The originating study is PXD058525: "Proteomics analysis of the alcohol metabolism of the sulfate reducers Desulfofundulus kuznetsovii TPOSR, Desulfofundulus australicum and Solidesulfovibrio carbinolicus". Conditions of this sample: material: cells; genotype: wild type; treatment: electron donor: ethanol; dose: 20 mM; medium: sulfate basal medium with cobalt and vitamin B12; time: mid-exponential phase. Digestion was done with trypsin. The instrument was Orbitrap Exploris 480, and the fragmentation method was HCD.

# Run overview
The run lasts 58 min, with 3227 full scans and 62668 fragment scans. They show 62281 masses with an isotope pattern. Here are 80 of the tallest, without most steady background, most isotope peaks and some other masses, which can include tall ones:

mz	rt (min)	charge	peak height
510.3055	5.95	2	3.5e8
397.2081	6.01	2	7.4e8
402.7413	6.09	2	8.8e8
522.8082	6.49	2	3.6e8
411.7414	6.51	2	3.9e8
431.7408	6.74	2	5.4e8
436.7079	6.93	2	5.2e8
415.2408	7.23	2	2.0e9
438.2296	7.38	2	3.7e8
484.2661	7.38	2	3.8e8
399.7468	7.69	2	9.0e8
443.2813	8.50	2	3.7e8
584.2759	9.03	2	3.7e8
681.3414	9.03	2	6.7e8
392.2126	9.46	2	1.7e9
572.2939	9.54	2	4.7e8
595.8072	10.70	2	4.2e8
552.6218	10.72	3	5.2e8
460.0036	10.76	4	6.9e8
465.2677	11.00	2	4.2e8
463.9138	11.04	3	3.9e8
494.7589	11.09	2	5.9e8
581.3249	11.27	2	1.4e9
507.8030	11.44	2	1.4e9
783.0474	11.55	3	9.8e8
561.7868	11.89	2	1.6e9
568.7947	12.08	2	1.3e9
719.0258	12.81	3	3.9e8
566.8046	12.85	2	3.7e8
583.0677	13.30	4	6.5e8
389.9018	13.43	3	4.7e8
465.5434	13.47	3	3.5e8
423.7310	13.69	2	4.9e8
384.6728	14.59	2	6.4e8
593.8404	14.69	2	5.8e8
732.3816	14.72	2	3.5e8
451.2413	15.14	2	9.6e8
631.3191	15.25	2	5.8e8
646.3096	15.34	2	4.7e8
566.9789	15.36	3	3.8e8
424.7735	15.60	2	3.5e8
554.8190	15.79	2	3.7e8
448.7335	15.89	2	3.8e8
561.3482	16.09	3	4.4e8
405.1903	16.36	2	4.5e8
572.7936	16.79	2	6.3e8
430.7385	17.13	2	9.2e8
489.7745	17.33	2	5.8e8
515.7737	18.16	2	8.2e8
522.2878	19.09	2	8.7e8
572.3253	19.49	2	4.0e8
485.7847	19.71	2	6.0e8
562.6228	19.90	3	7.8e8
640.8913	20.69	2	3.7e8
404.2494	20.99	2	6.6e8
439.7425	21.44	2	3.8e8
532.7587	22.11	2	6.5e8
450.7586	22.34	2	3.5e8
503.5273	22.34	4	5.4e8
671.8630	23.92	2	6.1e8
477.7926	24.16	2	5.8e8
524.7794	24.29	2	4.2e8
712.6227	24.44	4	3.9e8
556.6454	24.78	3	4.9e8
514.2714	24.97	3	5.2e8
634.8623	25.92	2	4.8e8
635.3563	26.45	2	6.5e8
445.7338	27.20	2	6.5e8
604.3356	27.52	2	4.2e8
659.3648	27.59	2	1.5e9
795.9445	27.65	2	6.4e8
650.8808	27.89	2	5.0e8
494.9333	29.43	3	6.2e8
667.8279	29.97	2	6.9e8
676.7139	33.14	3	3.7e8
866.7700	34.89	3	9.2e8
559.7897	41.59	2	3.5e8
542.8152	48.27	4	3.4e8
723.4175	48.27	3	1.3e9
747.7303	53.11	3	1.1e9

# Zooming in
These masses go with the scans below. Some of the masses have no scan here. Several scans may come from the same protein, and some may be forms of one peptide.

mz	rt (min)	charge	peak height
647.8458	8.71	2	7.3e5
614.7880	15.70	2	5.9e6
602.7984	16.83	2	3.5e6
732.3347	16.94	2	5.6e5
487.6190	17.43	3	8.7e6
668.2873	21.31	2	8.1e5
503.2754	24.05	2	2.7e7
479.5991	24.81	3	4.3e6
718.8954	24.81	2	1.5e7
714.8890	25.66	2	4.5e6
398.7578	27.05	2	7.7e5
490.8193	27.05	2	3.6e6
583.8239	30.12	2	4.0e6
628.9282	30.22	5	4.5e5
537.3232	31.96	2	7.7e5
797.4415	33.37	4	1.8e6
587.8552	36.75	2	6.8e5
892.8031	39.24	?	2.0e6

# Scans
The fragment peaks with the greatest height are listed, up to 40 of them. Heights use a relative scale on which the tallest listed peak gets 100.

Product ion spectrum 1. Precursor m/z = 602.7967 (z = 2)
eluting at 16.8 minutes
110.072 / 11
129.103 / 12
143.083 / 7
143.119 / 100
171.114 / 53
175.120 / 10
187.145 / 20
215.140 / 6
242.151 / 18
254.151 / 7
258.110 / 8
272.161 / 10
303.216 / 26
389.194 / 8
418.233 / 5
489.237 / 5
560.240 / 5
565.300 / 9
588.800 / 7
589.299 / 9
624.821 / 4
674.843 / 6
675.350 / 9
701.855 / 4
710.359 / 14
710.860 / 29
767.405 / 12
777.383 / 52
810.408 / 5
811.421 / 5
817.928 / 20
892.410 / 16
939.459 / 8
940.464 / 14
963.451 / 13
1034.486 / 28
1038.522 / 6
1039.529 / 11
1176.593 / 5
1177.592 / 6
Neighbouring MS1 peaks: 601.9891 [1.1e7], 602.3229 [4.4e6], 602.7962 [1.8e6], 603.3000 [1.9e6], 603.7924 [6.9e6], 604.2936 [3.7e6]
Best hit: AVAADPDFAEAK (prob. 90%)
Explained peaks:
110.072 / 11 (?)
129.103 / 12 (y1-H2O+)
143.083 / 7 (internal-AA)
143.119 / 100 (a2+)
171.114 / 53 (b2+)
175.120 / 10 (?)
187.145 / 20 (?)
215.140 / 6 (?)
242.151 / 18 (b3+)
254.151 / 7 (?)
258.110 / 8 (internal-AAD)
272.161 / 10 (?)
303.216 / 26 (?)
389.194 / 8 (y7++)
418.233 / 5 (y4+)
489.237 / 5 (?)
560.240 / 5 (internal-PDFAE)
565.300 / 9 (y5+)
588.800 / 7 (?)
589.299 / 9 (?)
624.821 / 4 (?)
674.843 / 6 (?)
675.350 / 9 (?)
701.855 / 4 (?)
710.359 / 14 (?)
710.860 / 29 (?)
767.405 / 12 (?)
777.383 / 52 (y7+)
810.408 / 5 (?)
811.421 / 5 (?)
817.928 / 20 (?)
892.410 / 16 (y8+)
939.459 / 8 (?)
940.464 / 14 (?)
963.451 / 13 (y9+)
1034.486 / 28 (y10+)
1038.522 / 6 (?)
1039.529 / 11 (?)
1176.593 / 5 (?)
1177.592 / 6 (?)

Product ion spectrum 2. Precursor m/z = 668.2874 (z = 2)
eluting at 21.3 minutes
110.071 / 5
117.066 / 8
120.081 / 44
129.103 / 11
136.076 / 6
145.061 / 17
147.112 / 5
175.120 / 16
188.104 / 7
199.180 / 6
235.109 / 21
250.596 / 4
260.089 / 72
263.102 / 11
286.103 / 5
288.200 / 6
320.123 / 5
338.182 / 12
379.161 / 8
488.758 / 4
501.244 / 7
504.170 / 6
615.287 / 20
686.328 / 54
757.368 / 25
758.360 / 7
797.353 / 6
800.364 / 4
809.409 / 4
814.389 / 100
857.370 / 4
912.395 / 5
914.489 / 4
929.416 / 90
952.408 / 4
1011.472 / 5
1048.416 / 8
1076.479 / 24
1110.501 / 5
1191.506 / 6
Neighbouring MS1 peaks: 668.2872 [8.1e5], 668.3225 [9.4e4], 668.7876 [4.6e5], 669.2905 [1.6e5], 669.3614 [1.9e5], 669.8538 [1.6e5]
Best hit: SGDFDGAANYYR (prob. 99%)
Explained peaks:
110.071 / 5 (?)
117.066 / 8 (a2+)
120.081 / 44 (immonium F)
129.103 / 11 (?)
136.076 / 6 (immonium Y)
145.061 / 17 (b2+)
147.112 / 5 (?)
175.120 / 16 (y1+)
188.104 / 7 (?)
199.180 / 6 (?)
235.109 / 21 (internal-DF-CO)
250.596 / 4 (?)
260.089 / 72 (b3+)
263.102 / 11 (internal-DF)
286.103 / 5 (?)
288.200 / 6 (?)
320.123 / 5 (internal-GDF)
338.182 / 12 (y2+)
379.161 / 8 (?)
488.758 / 4 (?)
501.244 / 7 (y3+)
504.170 / 6 (b5-H2O+)
615.287 / 20 (y4+)
686.328 / 54 (y5+)
757.368 / 25 (y6+)
758.360 / 7 (?)
797.353 / 6 (y7-NH3+)
800.364 / 4 (?)
809.409 / 4 (?)
814.389 / 100 (y7+)
857.370 / 4 (?)
912.395 / 5 (y8-NH3+)
914.489 / 4 (?)
929.416 / 90 (y8+)
952.408 / 4 (?)
1011.472 / 5 (?)
1048.416 / 8 (?)
1076.479 / 24 (y9+)
1110.501 / 5 (?)
1191.506 / 6 (y10+)

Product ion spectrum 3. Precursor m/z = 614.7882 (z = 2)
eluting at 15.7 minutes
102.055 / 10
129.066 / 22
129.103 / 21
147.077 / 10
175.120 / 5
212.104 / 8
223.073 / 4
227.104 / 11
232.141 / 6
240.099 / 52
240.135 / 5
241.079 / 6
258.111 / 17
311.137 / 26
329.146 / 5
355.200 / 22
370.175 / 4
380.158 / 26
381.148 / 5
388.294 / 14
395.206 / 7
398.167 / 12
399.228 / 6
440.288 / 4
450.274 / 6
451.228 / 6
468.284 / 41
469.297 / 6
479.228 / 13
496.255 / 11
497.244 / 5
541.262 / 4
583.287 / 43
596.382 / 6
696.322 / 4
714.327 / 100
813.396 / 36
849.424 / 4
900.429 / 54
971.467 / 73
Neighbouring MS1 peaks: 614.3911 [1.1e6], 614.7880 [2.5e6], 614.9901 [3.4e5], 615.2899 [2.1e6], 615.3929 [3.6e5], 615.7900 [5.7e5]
Best hit: EQASVMSTYGR (prob. 99%)
Explained peaks:
102.055 / 10 (a1+)
129.066 / 22 (?)
129.103 / 21 (?)
147.077 / 10 (?)
175.120 / 5 (y1+)
212.104 / 8 (?)
223.073 / 4 (?)
227.104 / 11 (?)
232.141 / 6 (y2+)
240.099 / 52 (b2-H2O+)
240.135 / 5 (?)
241.079 / 6 (?)
258.111 / 17 (b2+)
311.137 / 26 (b3-H2O+)
329.146 / 5 (b3+)
355.200 / 22 (?)
370.175 / 4 (?)
380.158 / 26 (?)
381.148 / 5 (?)
388.294 / 14 (?)
395.206 / 7 (y3+)
398.167 / 12 (b4-H2O+)
399.228 / 6 (?)
440.288 / 4 (?)
450.274 / 6 (?)
451.228 / 6 (?)
468.284 / 41 (?)
469.297 / 6 (?)
479.228 / 13 (y4-NH3+)
496.255 / 11 (y4+)
497.244 / 5 (?)
541.262 / 4 (y10-H2O++)
583.287 / 43 (y5+)
596.382 / 6 (?)
696.322 / 4 (y6-H2O+)
714.327 / 100 (y6+)
813.396 / 36 (y7+)
849.424 / 4 (?)
900.429 / 54 (y8+)
971.467 / 73 (y9+)

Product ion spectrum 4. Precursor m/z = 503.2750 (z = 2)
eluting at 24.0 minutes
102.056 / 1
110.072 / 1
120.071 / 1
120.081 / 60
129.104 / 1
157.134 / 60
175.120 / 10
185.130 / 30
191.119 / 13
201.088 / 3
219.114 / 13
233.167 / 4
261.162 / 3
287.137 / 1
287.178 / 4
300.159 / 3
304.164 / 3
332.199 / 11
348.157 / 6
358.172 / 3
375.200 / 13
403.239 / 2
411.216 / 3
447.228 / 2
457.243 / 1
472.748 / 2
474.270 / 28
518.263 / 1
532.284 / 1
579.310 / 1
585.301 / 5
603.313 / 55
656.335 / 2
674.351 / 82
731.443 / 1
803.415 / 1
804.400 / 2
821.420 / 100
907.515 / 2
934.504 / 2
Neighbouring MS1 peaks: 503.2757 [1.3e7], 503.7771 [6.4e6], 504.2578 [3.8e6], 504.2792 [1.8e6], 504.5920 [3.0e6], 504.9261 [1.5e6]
Best hit: ALFAEVAER (prob. 99%)
Explained peaks:
102.056 / 1 (immonium E)
110.072 / 1 (?)
120.071 / 1 (?)
120.081 / 60 (immonium F)
129.104 / 1 (?)
157.134 / 60 (a2+)
175.120 / 10 (y1+)
185.130 / 30 (b2+)
191.119 / 13 (internal-FA-CO)
201.088 / 3 (internal-AE)
219.114 / 13 (internal-FA)
233.167 / 4 (internal-LF-CO)
261.162 / 3 (internal-LF)
287.137 / 1 (y2-NH3+)
287.178 / 4 (?)
300.159 / 3 (internal-AEV)
304.164 / 3 (y2+)
332.199 / 11 (b3+)
348.157 / 6 (internal-FAE)
358.172 / 3 (y3-NH3+)
375.200 / 13 (y3+)
403.239 / 2 (b4+)
411.216 / 3 (y7++)
447.228 / 2 (internal-FAEV)
457.243 / 1 (y4-NH3+)
472.748 / 2 (?)
474.270 / 28 (y4+)
518.263 / 1 (?)
532.284 / 1 (b5+)
579.310 / 1 (?)
585.301 / 5 (y5-H2O+)
603.313 / 55 (y5+)
656.335 / 2 (y6-H2O+)
674.351 / 82 (y6+)
731.443 / 1 (?)
803.415 / 1 (y7-H2O+)
804.400 / 2 (y7-NH3+)
821.420 / 100 (y7+)
907.515 / 2 (?)
934.504 / 2 (y8+)

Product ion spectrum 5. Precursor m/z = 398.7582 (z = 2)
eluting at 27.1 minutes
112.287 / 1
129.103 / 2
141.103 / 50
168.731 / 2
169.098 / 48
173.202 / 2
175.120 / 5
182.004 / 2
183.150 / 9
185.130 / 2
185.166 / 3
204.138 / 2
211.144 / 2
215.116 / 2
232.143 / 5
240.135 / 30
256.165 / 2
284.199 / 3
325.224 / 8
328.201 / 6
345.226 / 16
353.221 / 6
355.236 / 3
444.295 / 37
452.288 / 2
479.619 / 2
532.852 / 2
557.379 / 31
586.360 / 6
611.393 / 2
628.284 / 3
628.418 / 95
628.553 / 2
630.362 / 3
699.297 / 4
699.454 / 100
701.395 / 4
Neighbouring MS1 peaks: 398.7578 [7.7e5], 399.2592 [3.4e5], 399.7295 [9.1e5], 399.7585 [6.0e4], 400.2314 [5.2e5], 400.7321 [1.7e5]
Best hit: PAALVLGR (prob. 99%)
Explained peaks:
112.287 / 1 (?)
129.103 / 2 (?)
141.103 / 50 (a2+)
168.731 / 2 (?)
169.098 / 48 (b2+)
173.202 / 2 (?)
175.120 / 5 (y1+)
182.004 / 2 (?)
183.150 / 9 (?)
185.130 / 2 (internal-AL)
185.166 / 3 (?)
204.138 / 2 (?)
211.144 / 2 (?)
215.116 / 2 (y2-NH3+)
232.143 / 5 (y2+)
240.135 / 30 (b3+)
256.165 / 2 (internal-AAL)
284.199 / 3 (internal-ALV)
325.224 / 8 (a4+)
328.201 / 6 (y3-NH3+)
345.226 / 16 (y3+)
353.221 / 6 (b4+)
355.236 / 3 (internal-AALV)
444.295 / 37 (y4+)
452.288 / 2 (b5+)
479.619 / 2 (?)
532.852 / 2 (?)
557.379 / 31 (y5+)
586.360 / 6 (?)
611.393 / 2 (y6-NH3+)
628.284 / 3 (?)
628.418 / 95 (y6+)
628.553 / 2 (?)
630.362 / 3 (?)
699.297 / 4 (?)
699.454 / 100 (y7+)
701.395 / 4 (?)

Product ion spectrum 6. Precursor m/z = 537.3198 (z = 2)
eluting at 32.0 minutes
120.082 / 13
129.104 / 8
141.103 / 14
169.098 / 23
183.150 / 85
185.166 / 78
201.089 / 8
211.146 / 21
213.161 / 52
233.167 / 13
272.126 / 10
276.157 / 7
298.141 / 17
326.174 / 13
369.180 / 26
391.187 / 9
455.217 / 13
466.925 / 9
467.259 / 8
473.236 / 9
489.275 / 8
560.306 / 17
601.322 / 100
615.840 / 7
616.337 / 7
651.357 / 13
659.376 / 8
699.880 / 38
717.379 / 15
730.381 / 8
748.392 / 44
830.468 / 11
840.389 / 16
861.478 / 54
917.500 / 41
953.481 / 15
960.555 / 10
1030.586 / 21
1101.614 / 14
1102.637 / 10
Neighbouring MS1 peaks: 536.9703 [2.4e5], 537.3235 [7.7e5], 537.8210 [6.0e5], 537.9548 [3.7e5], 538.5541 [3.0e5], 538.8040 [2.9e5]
Best hit: IVIFPLDEK (prob. 99%)
Explained peaks:
120.082 / 13 (immonium F)
129.104 / 8 (y1-H2O+)
141.103 / 14 (?)
169.098 / 23 (?)
183.150 / 85 (internal-PL-CO)
185.166 / 78 (a2+)
201.089 / 8 (?)
211.146 / 21 (internal-PL)
213.161 / 52 (b2+)
233.167 / 13 (?)
272.126 / 10 (?)
276.157 / 7 (y2+)
298.141 / 17 (?)
326.174 / 13 (internal-PLD)
369.180 / 26 (?)
391.187 / 9 (y3+)
455.217 / 13 (internal-PLDE)
466.925 / 9 (?)
467.259 / 8 (?)
473.236 / 9 (?)
489.275 / 8 (?)
560.306 / 17 (?)
601.322 / 100 (y5+)
615.840 / 7 (?)
616.337 / 7 (?)
651.357 / 13 (?)
659.376 / 8 (?)
699.880 / 38 (?)
717.379 / 15 (?)
730.381 / 8 (y6-H2O+)
748.392 / 44 (y6+)
830.468 / 11 (?)
840.389 / 16 (?)
861.478 / 54 (y7+)
917.500 / 41 (?)
953.481 / 15 (?)
960.555 / 10 (y8+)
1030.586 / 21 (?)
1101.614 / 14 (?)
1102.637 / 10 (?)

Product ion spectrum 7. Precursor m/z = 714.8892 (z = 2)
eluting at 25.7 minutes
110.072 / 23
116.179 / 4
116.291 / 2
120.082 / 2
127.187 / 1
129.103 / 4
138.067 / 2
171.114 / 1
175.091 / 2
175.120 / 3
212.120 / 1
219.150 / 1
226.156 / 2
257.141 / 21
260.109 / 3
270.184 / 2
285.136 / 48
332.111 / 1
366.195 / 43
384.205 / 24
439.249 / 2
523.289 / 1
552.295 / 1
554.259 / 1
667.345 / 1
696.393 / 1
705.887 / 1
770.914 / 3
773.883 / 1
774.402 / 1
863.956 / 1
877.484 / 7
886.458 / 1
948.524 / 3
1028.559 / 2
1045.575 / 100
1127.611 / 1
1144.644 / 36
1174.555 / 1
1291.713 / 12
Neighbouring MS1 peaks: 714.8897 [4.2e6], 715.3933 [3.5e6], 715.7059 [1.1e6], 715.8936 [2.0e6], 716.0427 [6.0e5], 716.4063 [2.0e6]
Best hit: HFVPAPLLYSER (prob. 99%)
Explained peaks:
110.072 / 23 (immonium H)
116.179 / 4 (?)
116.291 / 2 (?)
120.082 / 2 (immonium F)
127.187 / 1 (?)
129.103 / 4 (?)
138.067 / 2 (?)
171.114 / 1 (?)
175.091 / 2 (?)
175.120 / 3 (y1+)
212.120 / 1 (?)
219.150 / 1 (?)
226.156 / 2 (?)
257.141 / 21 (a2+)
260.109 / 3 (?)
270.184 / 2 (?)
285.136 / 48 (b2+)
332.111 / 1 (?)
366.195 / 43 (b3-H2O+)
384.205 / 24 (b3+)
439.249 / 2 (y7++)
523.289 / 1 (y9++)
552.295 / 1 (b5+)
554.259 / 1 (y4+)
667.345 / 1 (y5+)
696.393 / 1 (?)
705.887 / 1 (p-H2O++)
770.914 / 3 (?)
773.883 / 1 (?)
774.402 / 1 (?)
863.956 / 1 (?)
877.484 / 7 (y7+)
886.458 / 1 (?)
948.524 / 3 (y8+)
1028.559 / 2 (?)
1045.575 / 100 (y9+)
1127.611 / 1 (y10-NH3+)
1144.644 / 36 (y10+)
1174.555 / 1 (?)
1291.713 / 12 (y11+)

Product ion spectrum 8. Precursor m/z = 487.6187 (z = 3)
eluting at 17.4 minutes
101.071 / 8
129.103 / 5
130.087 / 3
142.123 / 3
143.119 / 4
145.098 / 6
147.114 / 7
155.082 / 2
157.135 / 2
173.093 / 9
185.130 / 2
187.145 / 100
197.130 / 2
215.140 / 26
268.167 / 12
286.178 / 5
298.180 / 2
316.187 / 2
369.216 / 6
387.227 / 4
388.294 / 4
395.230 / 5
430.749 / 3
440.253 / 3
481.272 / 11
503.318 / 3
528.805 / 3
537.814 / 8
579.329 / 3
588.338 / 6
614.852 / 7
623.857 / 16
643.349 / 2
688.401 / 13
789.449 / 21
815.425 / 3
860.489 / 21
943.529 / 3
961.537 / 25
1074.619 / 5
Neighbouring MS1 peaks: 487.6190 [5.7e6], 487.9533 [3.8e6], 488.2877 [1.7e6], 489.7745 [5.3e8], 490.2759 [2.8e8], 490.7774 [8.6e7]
Best hit: TLATLTATGQDKIK (prob. 99%)
Explained peaks:
101.071 / 8 (immonium Q)
129.103 / 5 (y1-H2O+)
130.087 / 3 (y1-NH3+)
142.123 / 3 (?)
143.119 / 4 (?)
145.098 / 6 (internal-AT-CO)
147.114 / 7 (y1+)
155.082 / 2 (internal-AT-H2O)
157.135 / 2 (internal-LA-CO)
173.093 / 9 (internal-AT)
185.130 / 2 (internal-LA)
187.145 / 100 (a2+)
197.130 / 2 (b2-H2O+)
215.140 / 26 (b2+)
268.167 / 12 (b3-H2O+)
286.178 / 5 (b3+)
298.180 / 2 (internal-TLT-H2O)
316.187 / 2 (internal-TLT)
369.216 / 6 (b4-H2O+)
387.227 / 4 (b4+)
388.294 / 4 (y3+)
395.230 / 5 (y7++)
430.749 / 3 (y8++)
440.253 / 3 (?)
481.272 / 11 (y9++)
503.318 / 3 (y4+)
528.805 / 3 (y10-H2O++)
537.814 / 8 (y10++)
579.329 / 3 (y11-H2O++)
588.338 / 6 (y11++)
614.852 / 7 (y12-H2O++)
623.857 / 16 (y12++)
643.349 / 2 (?)
688.401 / 13 (y6+)
789.449 / 21 (y7+)
815.425 / 3 (?)
860.489 / 21 (y8+)
943.529 / 3 (y9-H2O+)
961.537 / 25 (y9+)
1074.619 / 5 (y10+)

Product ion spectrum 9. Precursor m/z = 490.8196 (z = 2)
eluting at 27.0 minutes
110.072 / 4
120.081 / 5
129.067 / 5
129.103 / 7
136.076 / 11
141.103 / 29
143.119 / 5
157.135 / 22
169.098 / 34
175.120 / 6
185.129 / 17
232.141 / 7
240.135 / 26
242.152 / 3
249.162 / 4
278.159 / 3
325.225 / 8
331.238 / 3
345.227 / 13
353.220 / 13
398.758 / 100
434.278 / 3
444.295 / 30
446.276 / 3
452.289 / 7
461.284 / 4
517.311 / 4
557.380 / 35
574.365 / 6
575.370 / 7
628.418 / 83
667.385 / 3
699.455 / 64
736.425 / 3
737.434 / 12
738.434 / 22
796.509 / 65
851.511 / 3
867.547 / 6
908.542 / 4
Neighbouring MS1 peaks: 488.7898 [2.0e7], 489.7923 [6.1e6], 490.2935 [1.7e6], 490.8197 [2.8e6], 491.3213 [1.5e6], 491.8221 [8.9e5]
Against scan 5, this peptide measures about 184.12 Da heavier. The two peak together, so the shorter may have broken off the longer in the ion source. The peaks in common include scan 5's y1+, y2+, y3+, y4+, y5+, y6+ and y7+. Moved by the same mass: scan 5's b2+ to 353.220 (b4+ here).
Best hit: IAPAALVLGR (prob. 99%)
Explained peaks:
110.072 / 4 (?)
120.081 / 5 (?)
129.067 / 5 (?)
129.103 / 7 (?)
136.076 / 11 (?)
141.103 / 29 (internal-AP-CO)
143.119 / 5 (?)
157.135 / 22 (a2+)
169.098 / 34 (internal-AP)
175.120 / 6 (y1+)
185.129 / 17 (b2+)
232.141 / 7 (y2+)
240.135 / 26 (internal-APA)
242.152 / 3 (?)
249.162 / 4 (?)
278.159 / 3 (?)
325.225 / 8 (a4+)
331.238 / 3 (?)
345.227 / 13 (y3+)
353.220 / 13 (b4+)
398.758 / 100 (y8++)
434.278 / 3 (y9++)
444.295 / 30 (y4+)
446.276 / 3 (?)
452.289 / 7 (internal-PAALV)
461.284 / 4 (?)
517.311 / 4 (?)
557.380 / 35 (y5+)
574.365 / 6 (?)
575.370 / 7 (?)
628.418 / 83 (y6+)
667.385 / 3 (?)
699.455 / 64 (y7+)
736.425 / 3 (?)
737.434 / 12 (?)
738.434 / 22 (?)
796.509 / 65 (y8+)
851.511 / 3 (?)
867.547 / 6 (y9+)
908.542 / 4 (?)

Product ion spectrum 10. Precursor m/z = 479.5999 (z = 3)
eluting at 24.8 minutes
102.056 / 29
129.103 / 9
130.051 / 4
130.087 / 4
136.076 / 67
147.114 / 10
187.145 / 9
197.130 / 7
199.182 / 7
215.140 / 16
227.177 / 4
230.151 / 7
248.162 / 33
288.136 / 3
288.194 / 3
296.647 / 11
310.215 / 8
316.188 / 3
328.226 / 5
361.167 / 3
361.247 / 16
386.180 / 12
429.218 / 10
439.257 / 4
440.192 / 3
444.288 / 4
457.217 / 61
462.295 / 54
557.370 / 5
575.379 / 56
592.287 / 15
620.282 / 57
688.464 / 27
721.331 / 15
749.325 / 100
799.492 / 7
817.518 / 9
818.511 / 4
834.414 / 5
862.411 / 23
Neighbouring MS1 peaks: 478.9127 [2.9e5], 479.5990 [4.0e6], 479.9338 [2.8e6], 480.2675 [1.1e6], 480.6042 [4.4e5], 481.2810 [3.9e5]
Best hit: NRDAYEIITLTK (prob. 99%)
Explained peaks:
102.056 / 29 (immonium E)
129.103 / 9 (y1-H2O+)
130.051 / 4 (?)
130.087 / 4 (y1-NH3+)
136.076 / 67 (immonium Y)
147.114 / 10 (y1+)
187.145 / 9 (internal-IT-CO)
197.130 / 7 (internal-IT-H2O)
199.182 / 7 (internal-II-CO)
215.140 / 16 (internal-IT)
227.177 / 4 (internal-II)
230.151 / 7 (y2-H2O+)
248.162 / 33 (y2+)
288.136 / 3 (?)
288.194 / 3 (y5++)
296.647 / 11 (?)
310.215 / 8 (internal-IIT-H2O)
316.188 / 3 (internal-TLT)
328.226 / 5 (internal-IIT)
361.167 / 3 (?)
361.247 / 16 (y3+)
386.180 / 12 (b3+)
429.218 / 10 (?)
439.257 / 4 (?)
440.192 / 3 (b4-NH3+)
444.288 / 4 (y4-H2O+)
457.217 / 61 (b4+)
462.295 / 54 (y4+)
557.370 / 5 (y5-H2O+)
575.379 / 56 (y5+)
592.287 / 15 (a5+)
620.282 / 57 (b5+)
688.464 / 27 (y6+)
721.331 / 15 (a6+)
749.325 / 100 (b6+)
799.492 / 7 (y7-H2O+)
817.518 / 9 (?)
818.511 / 4 (?)
834.414 / 5 (a7+)
862.411 / 23 (b7+)

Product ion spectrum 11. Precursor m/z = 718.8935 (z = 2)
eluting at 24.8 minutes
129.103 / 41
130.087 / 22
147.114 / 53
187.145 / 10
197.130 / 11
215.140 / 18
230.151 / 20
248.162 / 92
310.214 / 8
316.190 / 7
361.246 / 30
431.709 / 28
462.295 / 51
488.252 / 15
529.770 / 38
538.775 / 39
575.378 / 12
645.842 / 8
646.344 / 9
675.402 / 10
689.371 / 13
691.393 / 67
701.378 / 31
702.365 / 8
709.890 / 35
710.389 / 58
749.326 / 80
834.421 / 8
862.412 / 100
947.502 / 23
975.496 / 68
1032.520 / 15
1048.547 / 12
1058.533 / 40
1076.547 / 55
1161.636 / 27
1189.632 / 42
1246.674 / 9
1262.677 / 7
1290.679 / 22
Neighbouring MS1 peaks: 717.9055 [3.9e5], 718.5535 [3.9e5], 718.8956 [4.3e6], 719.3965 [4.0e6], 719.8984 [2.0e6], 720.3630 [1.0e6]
The same neutral mass as scan 10, in a different charge state and at about the same time. Shared peaks include scan 10's b6+, b7+, y1+, y2+, y3+, y4+ and y5+.
Best hit: NRDAYEIITLTK (prob. 99%)
Explained peaks:
129.103 / 41 (y1-H2O+)
130.087 / 22 (y1-NH3+)
147.114 / 53 (y1+)
187.145 / 10 (internal-IT-CO)
197.130 / 11 (internal-IT-H2O)
215.140 / 18 (internal-IT)
230.151 / 20 (y2-H2O+)
248.162 / 92 (y2+)
310.214 / 8 (?)
316.190 / 7 (internal-TLT)
361.246 / 30 (y3+)
431.709 / 28 (b7++)
462.295 / 51 (y4+)
488.252 / 15 (b8++)
529.770 / 38 (b9-H2O++)
538.775 / 39 (b9++)
575.378 / 12 (y5+)
645.842 / 8 (b11++)
646.344 / 9 (b11++ 13C)
675.402 / 10 (?)
689.371 / 13 (?)
691.393 / 67 (?)
701.378 / 31 (?)
702.365 / 8 (?)
709.890 / 35 (p-H2O++)
710.389 / 58 (p-NH3++)
749.326 / 80 (b6+)
834.421 / 8 (a7+)
862.412 / 100 (b7+)
947.502 / 23 (a8+)
975.496 / 68 (b8+)
1032.520 / 15 (?)
1048.547 / 12 (a9+)
1058.533 / 40 (b9-H2O+)
1076.547 / 55 (b9+)
1161.636 / 27 (a10+)
1189.632 / 42 (b10+)
1246.674 / 9 (?)
1262.677 / 7 (a11+)
1290.679 / 22 (b11+)

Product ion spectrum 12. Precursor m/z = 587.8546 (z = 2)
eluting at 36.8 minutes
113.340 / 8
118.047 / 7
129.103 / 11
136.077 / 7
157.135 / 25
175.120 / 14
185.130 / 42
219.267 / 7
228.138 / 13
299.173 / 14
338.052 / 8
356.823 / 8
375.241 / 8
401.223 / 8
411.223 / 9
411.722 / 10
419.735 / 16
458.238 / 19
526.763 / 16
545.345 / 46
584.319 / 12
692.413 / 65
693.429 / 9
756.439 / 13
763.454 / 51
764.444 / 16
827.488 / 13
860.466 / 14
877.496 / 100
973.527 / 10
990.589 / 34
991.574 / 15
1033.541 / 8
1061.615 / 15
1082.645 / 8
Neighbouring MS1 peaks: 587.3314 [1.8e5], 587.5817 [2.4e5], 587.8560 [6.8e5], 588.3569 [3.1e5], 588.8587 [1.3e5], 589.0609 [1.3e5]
Best hit: LAINAFGISLR (prob. 99%)
Explained peaks:
113.340 / 8 (?)
118.047 / 7 (?)
129.103 / 11 (?)
136.077 / 7 (?)
157.135 / 25 (a2+)
175.120 / 14 (y1+)
185.130 / 42 (b2+)
219.267 / 7 (?)
228.138 / 13 (internal-IN)
299.173 / 14 (internal-AIN)
338.052 / 8 (?)
356.823 / 8 (?)
375.241 / 8 (y3+)
401.223 / 8 (?)
411.223 / 9 (?)
411.722 / 10 (?)
419.735 / 16 (?)
458.238 / 19 (?)
526.763 / 16 (?)
545.345 / 46 (y5+)
584.319 / 12 (?)
692.413 / 65 (y6+)
693.429 / 9 (?)
756.439 / 13 (?)
763.454 / 51 (y7+)
764.444 / 16 (?)
827.488 / 13 (?)
860.466 / 14 (y8-NH3+)
877.496 / 100 (y8+)
973.527 / 10 (?)
990.589 / 34 (y9+)
991.574 / 15 (?)
1033.541 / 8 (?)
1061.615 / 15 (y10+)
1082.645 / 8 (?)

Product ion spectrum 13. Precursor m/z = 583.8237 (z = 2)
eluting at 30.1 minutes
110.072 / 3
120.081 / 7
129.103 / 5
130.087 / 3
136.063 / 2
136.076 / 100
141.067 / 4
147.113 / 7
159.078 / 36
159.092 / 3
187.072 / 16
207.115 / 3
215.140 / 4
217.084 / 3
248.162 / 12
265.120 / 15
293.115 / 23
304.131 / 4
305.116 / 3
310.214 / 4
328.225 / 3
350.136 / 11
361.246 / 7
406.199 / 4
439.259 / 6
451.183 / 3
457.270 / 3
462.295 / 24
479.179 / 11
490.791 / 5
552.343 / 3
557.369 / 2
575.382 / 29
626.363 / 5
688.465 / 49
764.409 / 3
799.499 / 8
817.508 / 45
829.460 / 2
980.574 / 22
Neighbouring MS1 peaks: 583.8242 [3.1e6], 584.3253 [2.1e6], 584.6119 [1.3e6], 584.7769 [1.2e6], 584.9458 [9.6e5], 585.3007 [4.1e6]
Compared with scan 11, the neutral mass is about 270.14 Da lighter. Recurring here: scan 11's y1+, y2+, y3+, y4+ and y5+. Shifted by that mass: that scan's b6+ to 479.179 (b4+ here).
Best hit: DAYEIITLTK (prob. 99%)
Explained peaks:
110.072 / 3 (?)
120.081 / 7 (?)
129.103 / 5 (y1-H2O+)
130.087 / 3 (y1-NH3+)
136.063 / 2 (?)
136.076 / 100 (immonium Y)
141.067 / 4 (?)
147.113 / 7 (y1+)
159.078 / 36 (a2+)
159.092 / 3 (?)
187.072 / 16 (b2+)
207.115 / 3 (?)
215.140 / 4 (internal-IT)
217.084 / 3 (?)
248.162 / 12 (y2+)
265.120 / 15 (internal-YE-CO)
293.115 / 23 (internal-YE)
304.131 / 4 (?)
305.116 / 3 (?)
310.214 / 4 (internal-IIT-H2O)
328.225 / 3 (internal-IIT)
350.136 / 11 (b3+)
361.246 / 7 (y3+)
406.199 / 4 (internal-YEI)
439.259 / 6 (?)
451.183 / 3 (a4+)
457.270 / 3 (internal-EIIT)
462.295 / 24 (y4+)
479.179 / 11 (b4+)
490.791 / 5 (y8++)
552.343 / 3 (?)
557.369 / 2 (y5-H2O+)
575.382 / 29 (y5+)
626.363 / 5 (?)
688.465 / 49 (y6+)
764.409 / 3 (?)
799.499 / 8 (y7-H2O+)
817.508 / 45 (y7+)
829.460 / 2 (?)
980.574 / 22 (y8+)

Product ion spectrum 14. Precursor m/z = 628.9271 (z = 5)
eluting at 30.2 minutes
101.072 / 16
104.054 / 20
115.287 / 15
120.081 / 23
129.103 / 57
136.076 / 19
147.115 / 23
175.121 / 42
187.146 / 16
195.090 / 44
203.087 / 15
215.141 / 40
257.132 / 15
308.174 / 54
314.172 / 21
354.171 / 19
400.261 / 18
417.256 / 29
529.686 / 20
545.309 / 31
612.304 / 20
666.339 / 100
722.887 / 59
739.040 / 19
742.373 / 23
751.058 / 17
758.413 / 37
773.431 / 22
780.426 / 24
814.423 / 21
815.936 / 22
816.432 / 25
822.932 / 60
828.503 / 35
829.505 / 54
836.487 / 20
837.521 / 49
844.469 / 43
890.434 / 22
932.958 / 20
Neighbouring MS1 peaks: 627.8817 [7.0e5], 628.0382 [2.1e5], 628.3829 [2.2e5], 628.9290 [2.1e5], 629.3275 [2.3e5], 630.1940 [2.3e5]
Best hit: none found

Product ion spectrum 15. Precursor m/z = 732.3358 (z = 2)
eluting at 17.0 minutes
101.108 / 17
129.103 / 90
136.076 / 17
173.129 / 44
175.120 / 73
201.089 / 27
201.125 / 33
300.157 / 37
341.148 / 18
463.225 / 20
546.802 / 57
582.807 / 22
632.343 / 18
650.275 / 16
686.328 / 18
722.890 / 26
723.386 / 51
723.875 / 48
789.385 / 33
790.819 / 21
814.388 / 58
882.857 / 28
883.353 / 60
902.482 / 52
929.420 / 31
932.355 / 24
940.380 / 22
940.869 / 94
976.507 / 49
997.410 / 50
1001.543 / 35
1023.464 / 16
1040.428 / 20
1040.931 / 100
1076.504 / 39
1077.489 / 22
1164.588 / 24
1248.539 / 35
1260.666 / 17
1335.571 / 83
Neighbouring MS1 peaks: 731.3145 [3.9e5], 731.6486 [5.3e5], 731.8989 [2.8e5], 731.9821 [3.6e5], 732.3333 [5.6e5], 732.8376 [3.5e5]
Compared with scan 2, the neutral mass is about 128.10 Da heavier. Shared peaks include that scan's y1+, y5+, y7+ and y8+.
Best hit: KSGDFDGAANYYR (prob. 99%)
Explained peaks:
101.108 / 17 (a1+)
129.103 / 90 (?)
136.076 / 17 (immonium Y)
173.129 / 44 (?)
175.120 / 73 (y1+)
201.089 / 27 (?)
201.125 / 33 (?)
300.157 / 37 (?)
341.148 / 18 (?)
463.225 / 20 (?)
546.802 / 57 (?)
582.807 / 22 (?)
632.343 / 18 (?)
650.275 / 16 (?)
686.328 / 18 (y5+)
722.890 / 26 (?)
723.386 / 51 (?)
723.875 / 48 (?)
789.385 / 33 (?)
790.819 / 21 (?)
814.388 / 58 (y7+)
882.857 / 28 (?)
883.353 / 60 (?)
902.482 / 52 (?)
929.420 / 31 (y8+)
932.355 / 24 (?)
940.380 / 22 (?)
940.869 / 94 (?)
976.507 / 49 (?)
997.410 / 50 (?)
1001.543 / 35 (?)
1023.464 / 16 (?)
1040.428 / 20 (?)
1040.931 / 100 (?)
1076.504 / 39 (?)
1077.489 / 22 (?)
1164.588 / 24 (?)
1248.539 / 35 (y11+)
1260.666 / 17 (?)
1335.571 / 83 (y12+)
Probable second peptide in the scan: AEVYVLNKEEGGR (2+), giving b2+ 201.089, b3+ 300.157, b4+ 463.225, y8+ 902.482, y9+ 1001.543

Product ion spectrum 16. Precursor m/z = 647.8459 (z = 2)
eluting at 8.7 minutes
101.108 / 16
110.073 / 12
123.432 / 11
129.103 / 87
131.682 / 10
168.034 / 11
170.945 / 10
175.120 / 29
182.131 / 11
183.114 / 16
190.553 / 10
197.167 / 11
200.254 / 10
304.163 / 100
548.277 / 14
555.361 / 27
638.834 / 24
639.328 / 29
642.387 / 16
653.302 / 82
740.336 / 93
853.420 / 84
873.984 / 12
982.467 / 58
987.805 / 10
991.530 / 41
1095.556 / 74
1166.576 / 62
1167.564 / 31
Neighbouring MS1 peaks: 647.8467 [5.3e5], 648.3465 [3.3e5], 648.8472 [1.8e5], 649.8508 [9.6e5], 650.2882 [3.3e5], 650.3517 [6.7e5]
Best hit: KALELSPHDER (prob. 99%)
Explained peaks:
101.108 / 16 (a1+)
110.073 / 12 (immonium H)
123.432 / 11 (?)
129.103 / 87 (?)
131.682 / 10 (?)
168.034 / 11 (?)
170.945 / 10 (?)
175.120 / 29 (y1+)
182.131 / 11 (b2-H2O+)
183.114 / 16 (b2-NH3+)
190.553 / 10 (?)
197.167 / 11 (?)
200.254 / 10 (?)
304.163 / 100 (y2+)
548.277 / 14 (y9++)
555.361 / 27 (b5+)
638.834 / 24 (p-H2O++)
639.328 / 29 (p-NH3++)
642.387 / 16 (b6+)
653.302 / 82 (y5+)
740.336 / 93 (y6+)
853.420 / 84 (y7+)
873.984 / 12 (?)
982.467 / 58 (y8+)
987.805 / 10 (?)
991.530 / 41 (b9+)
1095.556 / 74 (y9+)
1166.576 / 62 (y10+)
1167.564 / 31 (?)

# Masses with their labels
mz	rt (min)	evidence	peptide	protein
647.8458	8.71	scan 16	KALELSPHDER	Uncharacterized protein (A0A4P6HQD7)
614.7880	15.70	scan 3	EQASVMSTYGR	argD
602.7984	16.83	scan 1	AVAADPDFAEAK	Uncharacterized protein (A0A4P6HQD7)
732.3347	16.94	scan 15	KSGDFDGAANYYR	Uncharacterized protein (A0A4P6HQD7)
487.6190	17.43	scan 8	TLATLTATGQDKIK	argD
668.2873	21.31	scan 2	SGDFDGAANYYR	Uncharacterized protein (A0A4P6HQD7)
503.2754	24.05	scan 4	ALFAEVAER	argD
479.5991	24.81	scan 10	NRDAYEIITLTK	argD
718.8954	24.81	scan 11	NRDAYEIITLTK	argD
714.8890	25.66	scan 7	HFVPAPLLYSER	Uncharacterized protein (A0A4P6HQD7)
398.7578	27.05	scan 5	PAALVLGR	Uncharacterized protein (A0A4P6HQD7)
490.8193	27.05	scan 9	IAPAALVLGR	Uncharacterized protein (A0A4P6HQD7)
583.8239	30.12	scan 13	DAYEIITLTK	argD
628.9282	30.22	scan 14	not assigned	-
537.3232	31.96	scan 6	IVIFPLDEK	Uncharacterized protein (A0A4P6HQD7)
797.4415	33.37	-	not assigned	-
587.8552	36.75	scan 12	LAINAFGISLR	Uncharacterized protein (A0A4P6HQD7)
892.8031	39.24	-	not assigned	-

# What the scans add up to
- Scans 1, 2, 5, 6, 7, 9, 12, 15 and 16: 9 peptides of Uncharacterized protein (C3Y92_15200, A0A4P6HQD7, Solidesulfovibrio carbinolicus). These scans cover residues 43-51, 69-90, 148-182 and 207-218 of its 241 residues.
- Scans 3, 4, 8, 10, 11 and 13: 5 peptides of Acetylornithine aminotransferase (argD, A0A4P6HPV3, Solidesulfovibrio carbinolicus). These scans cover residues 12-22, 127-138, 144-157 and 319-327 of its 397 residues.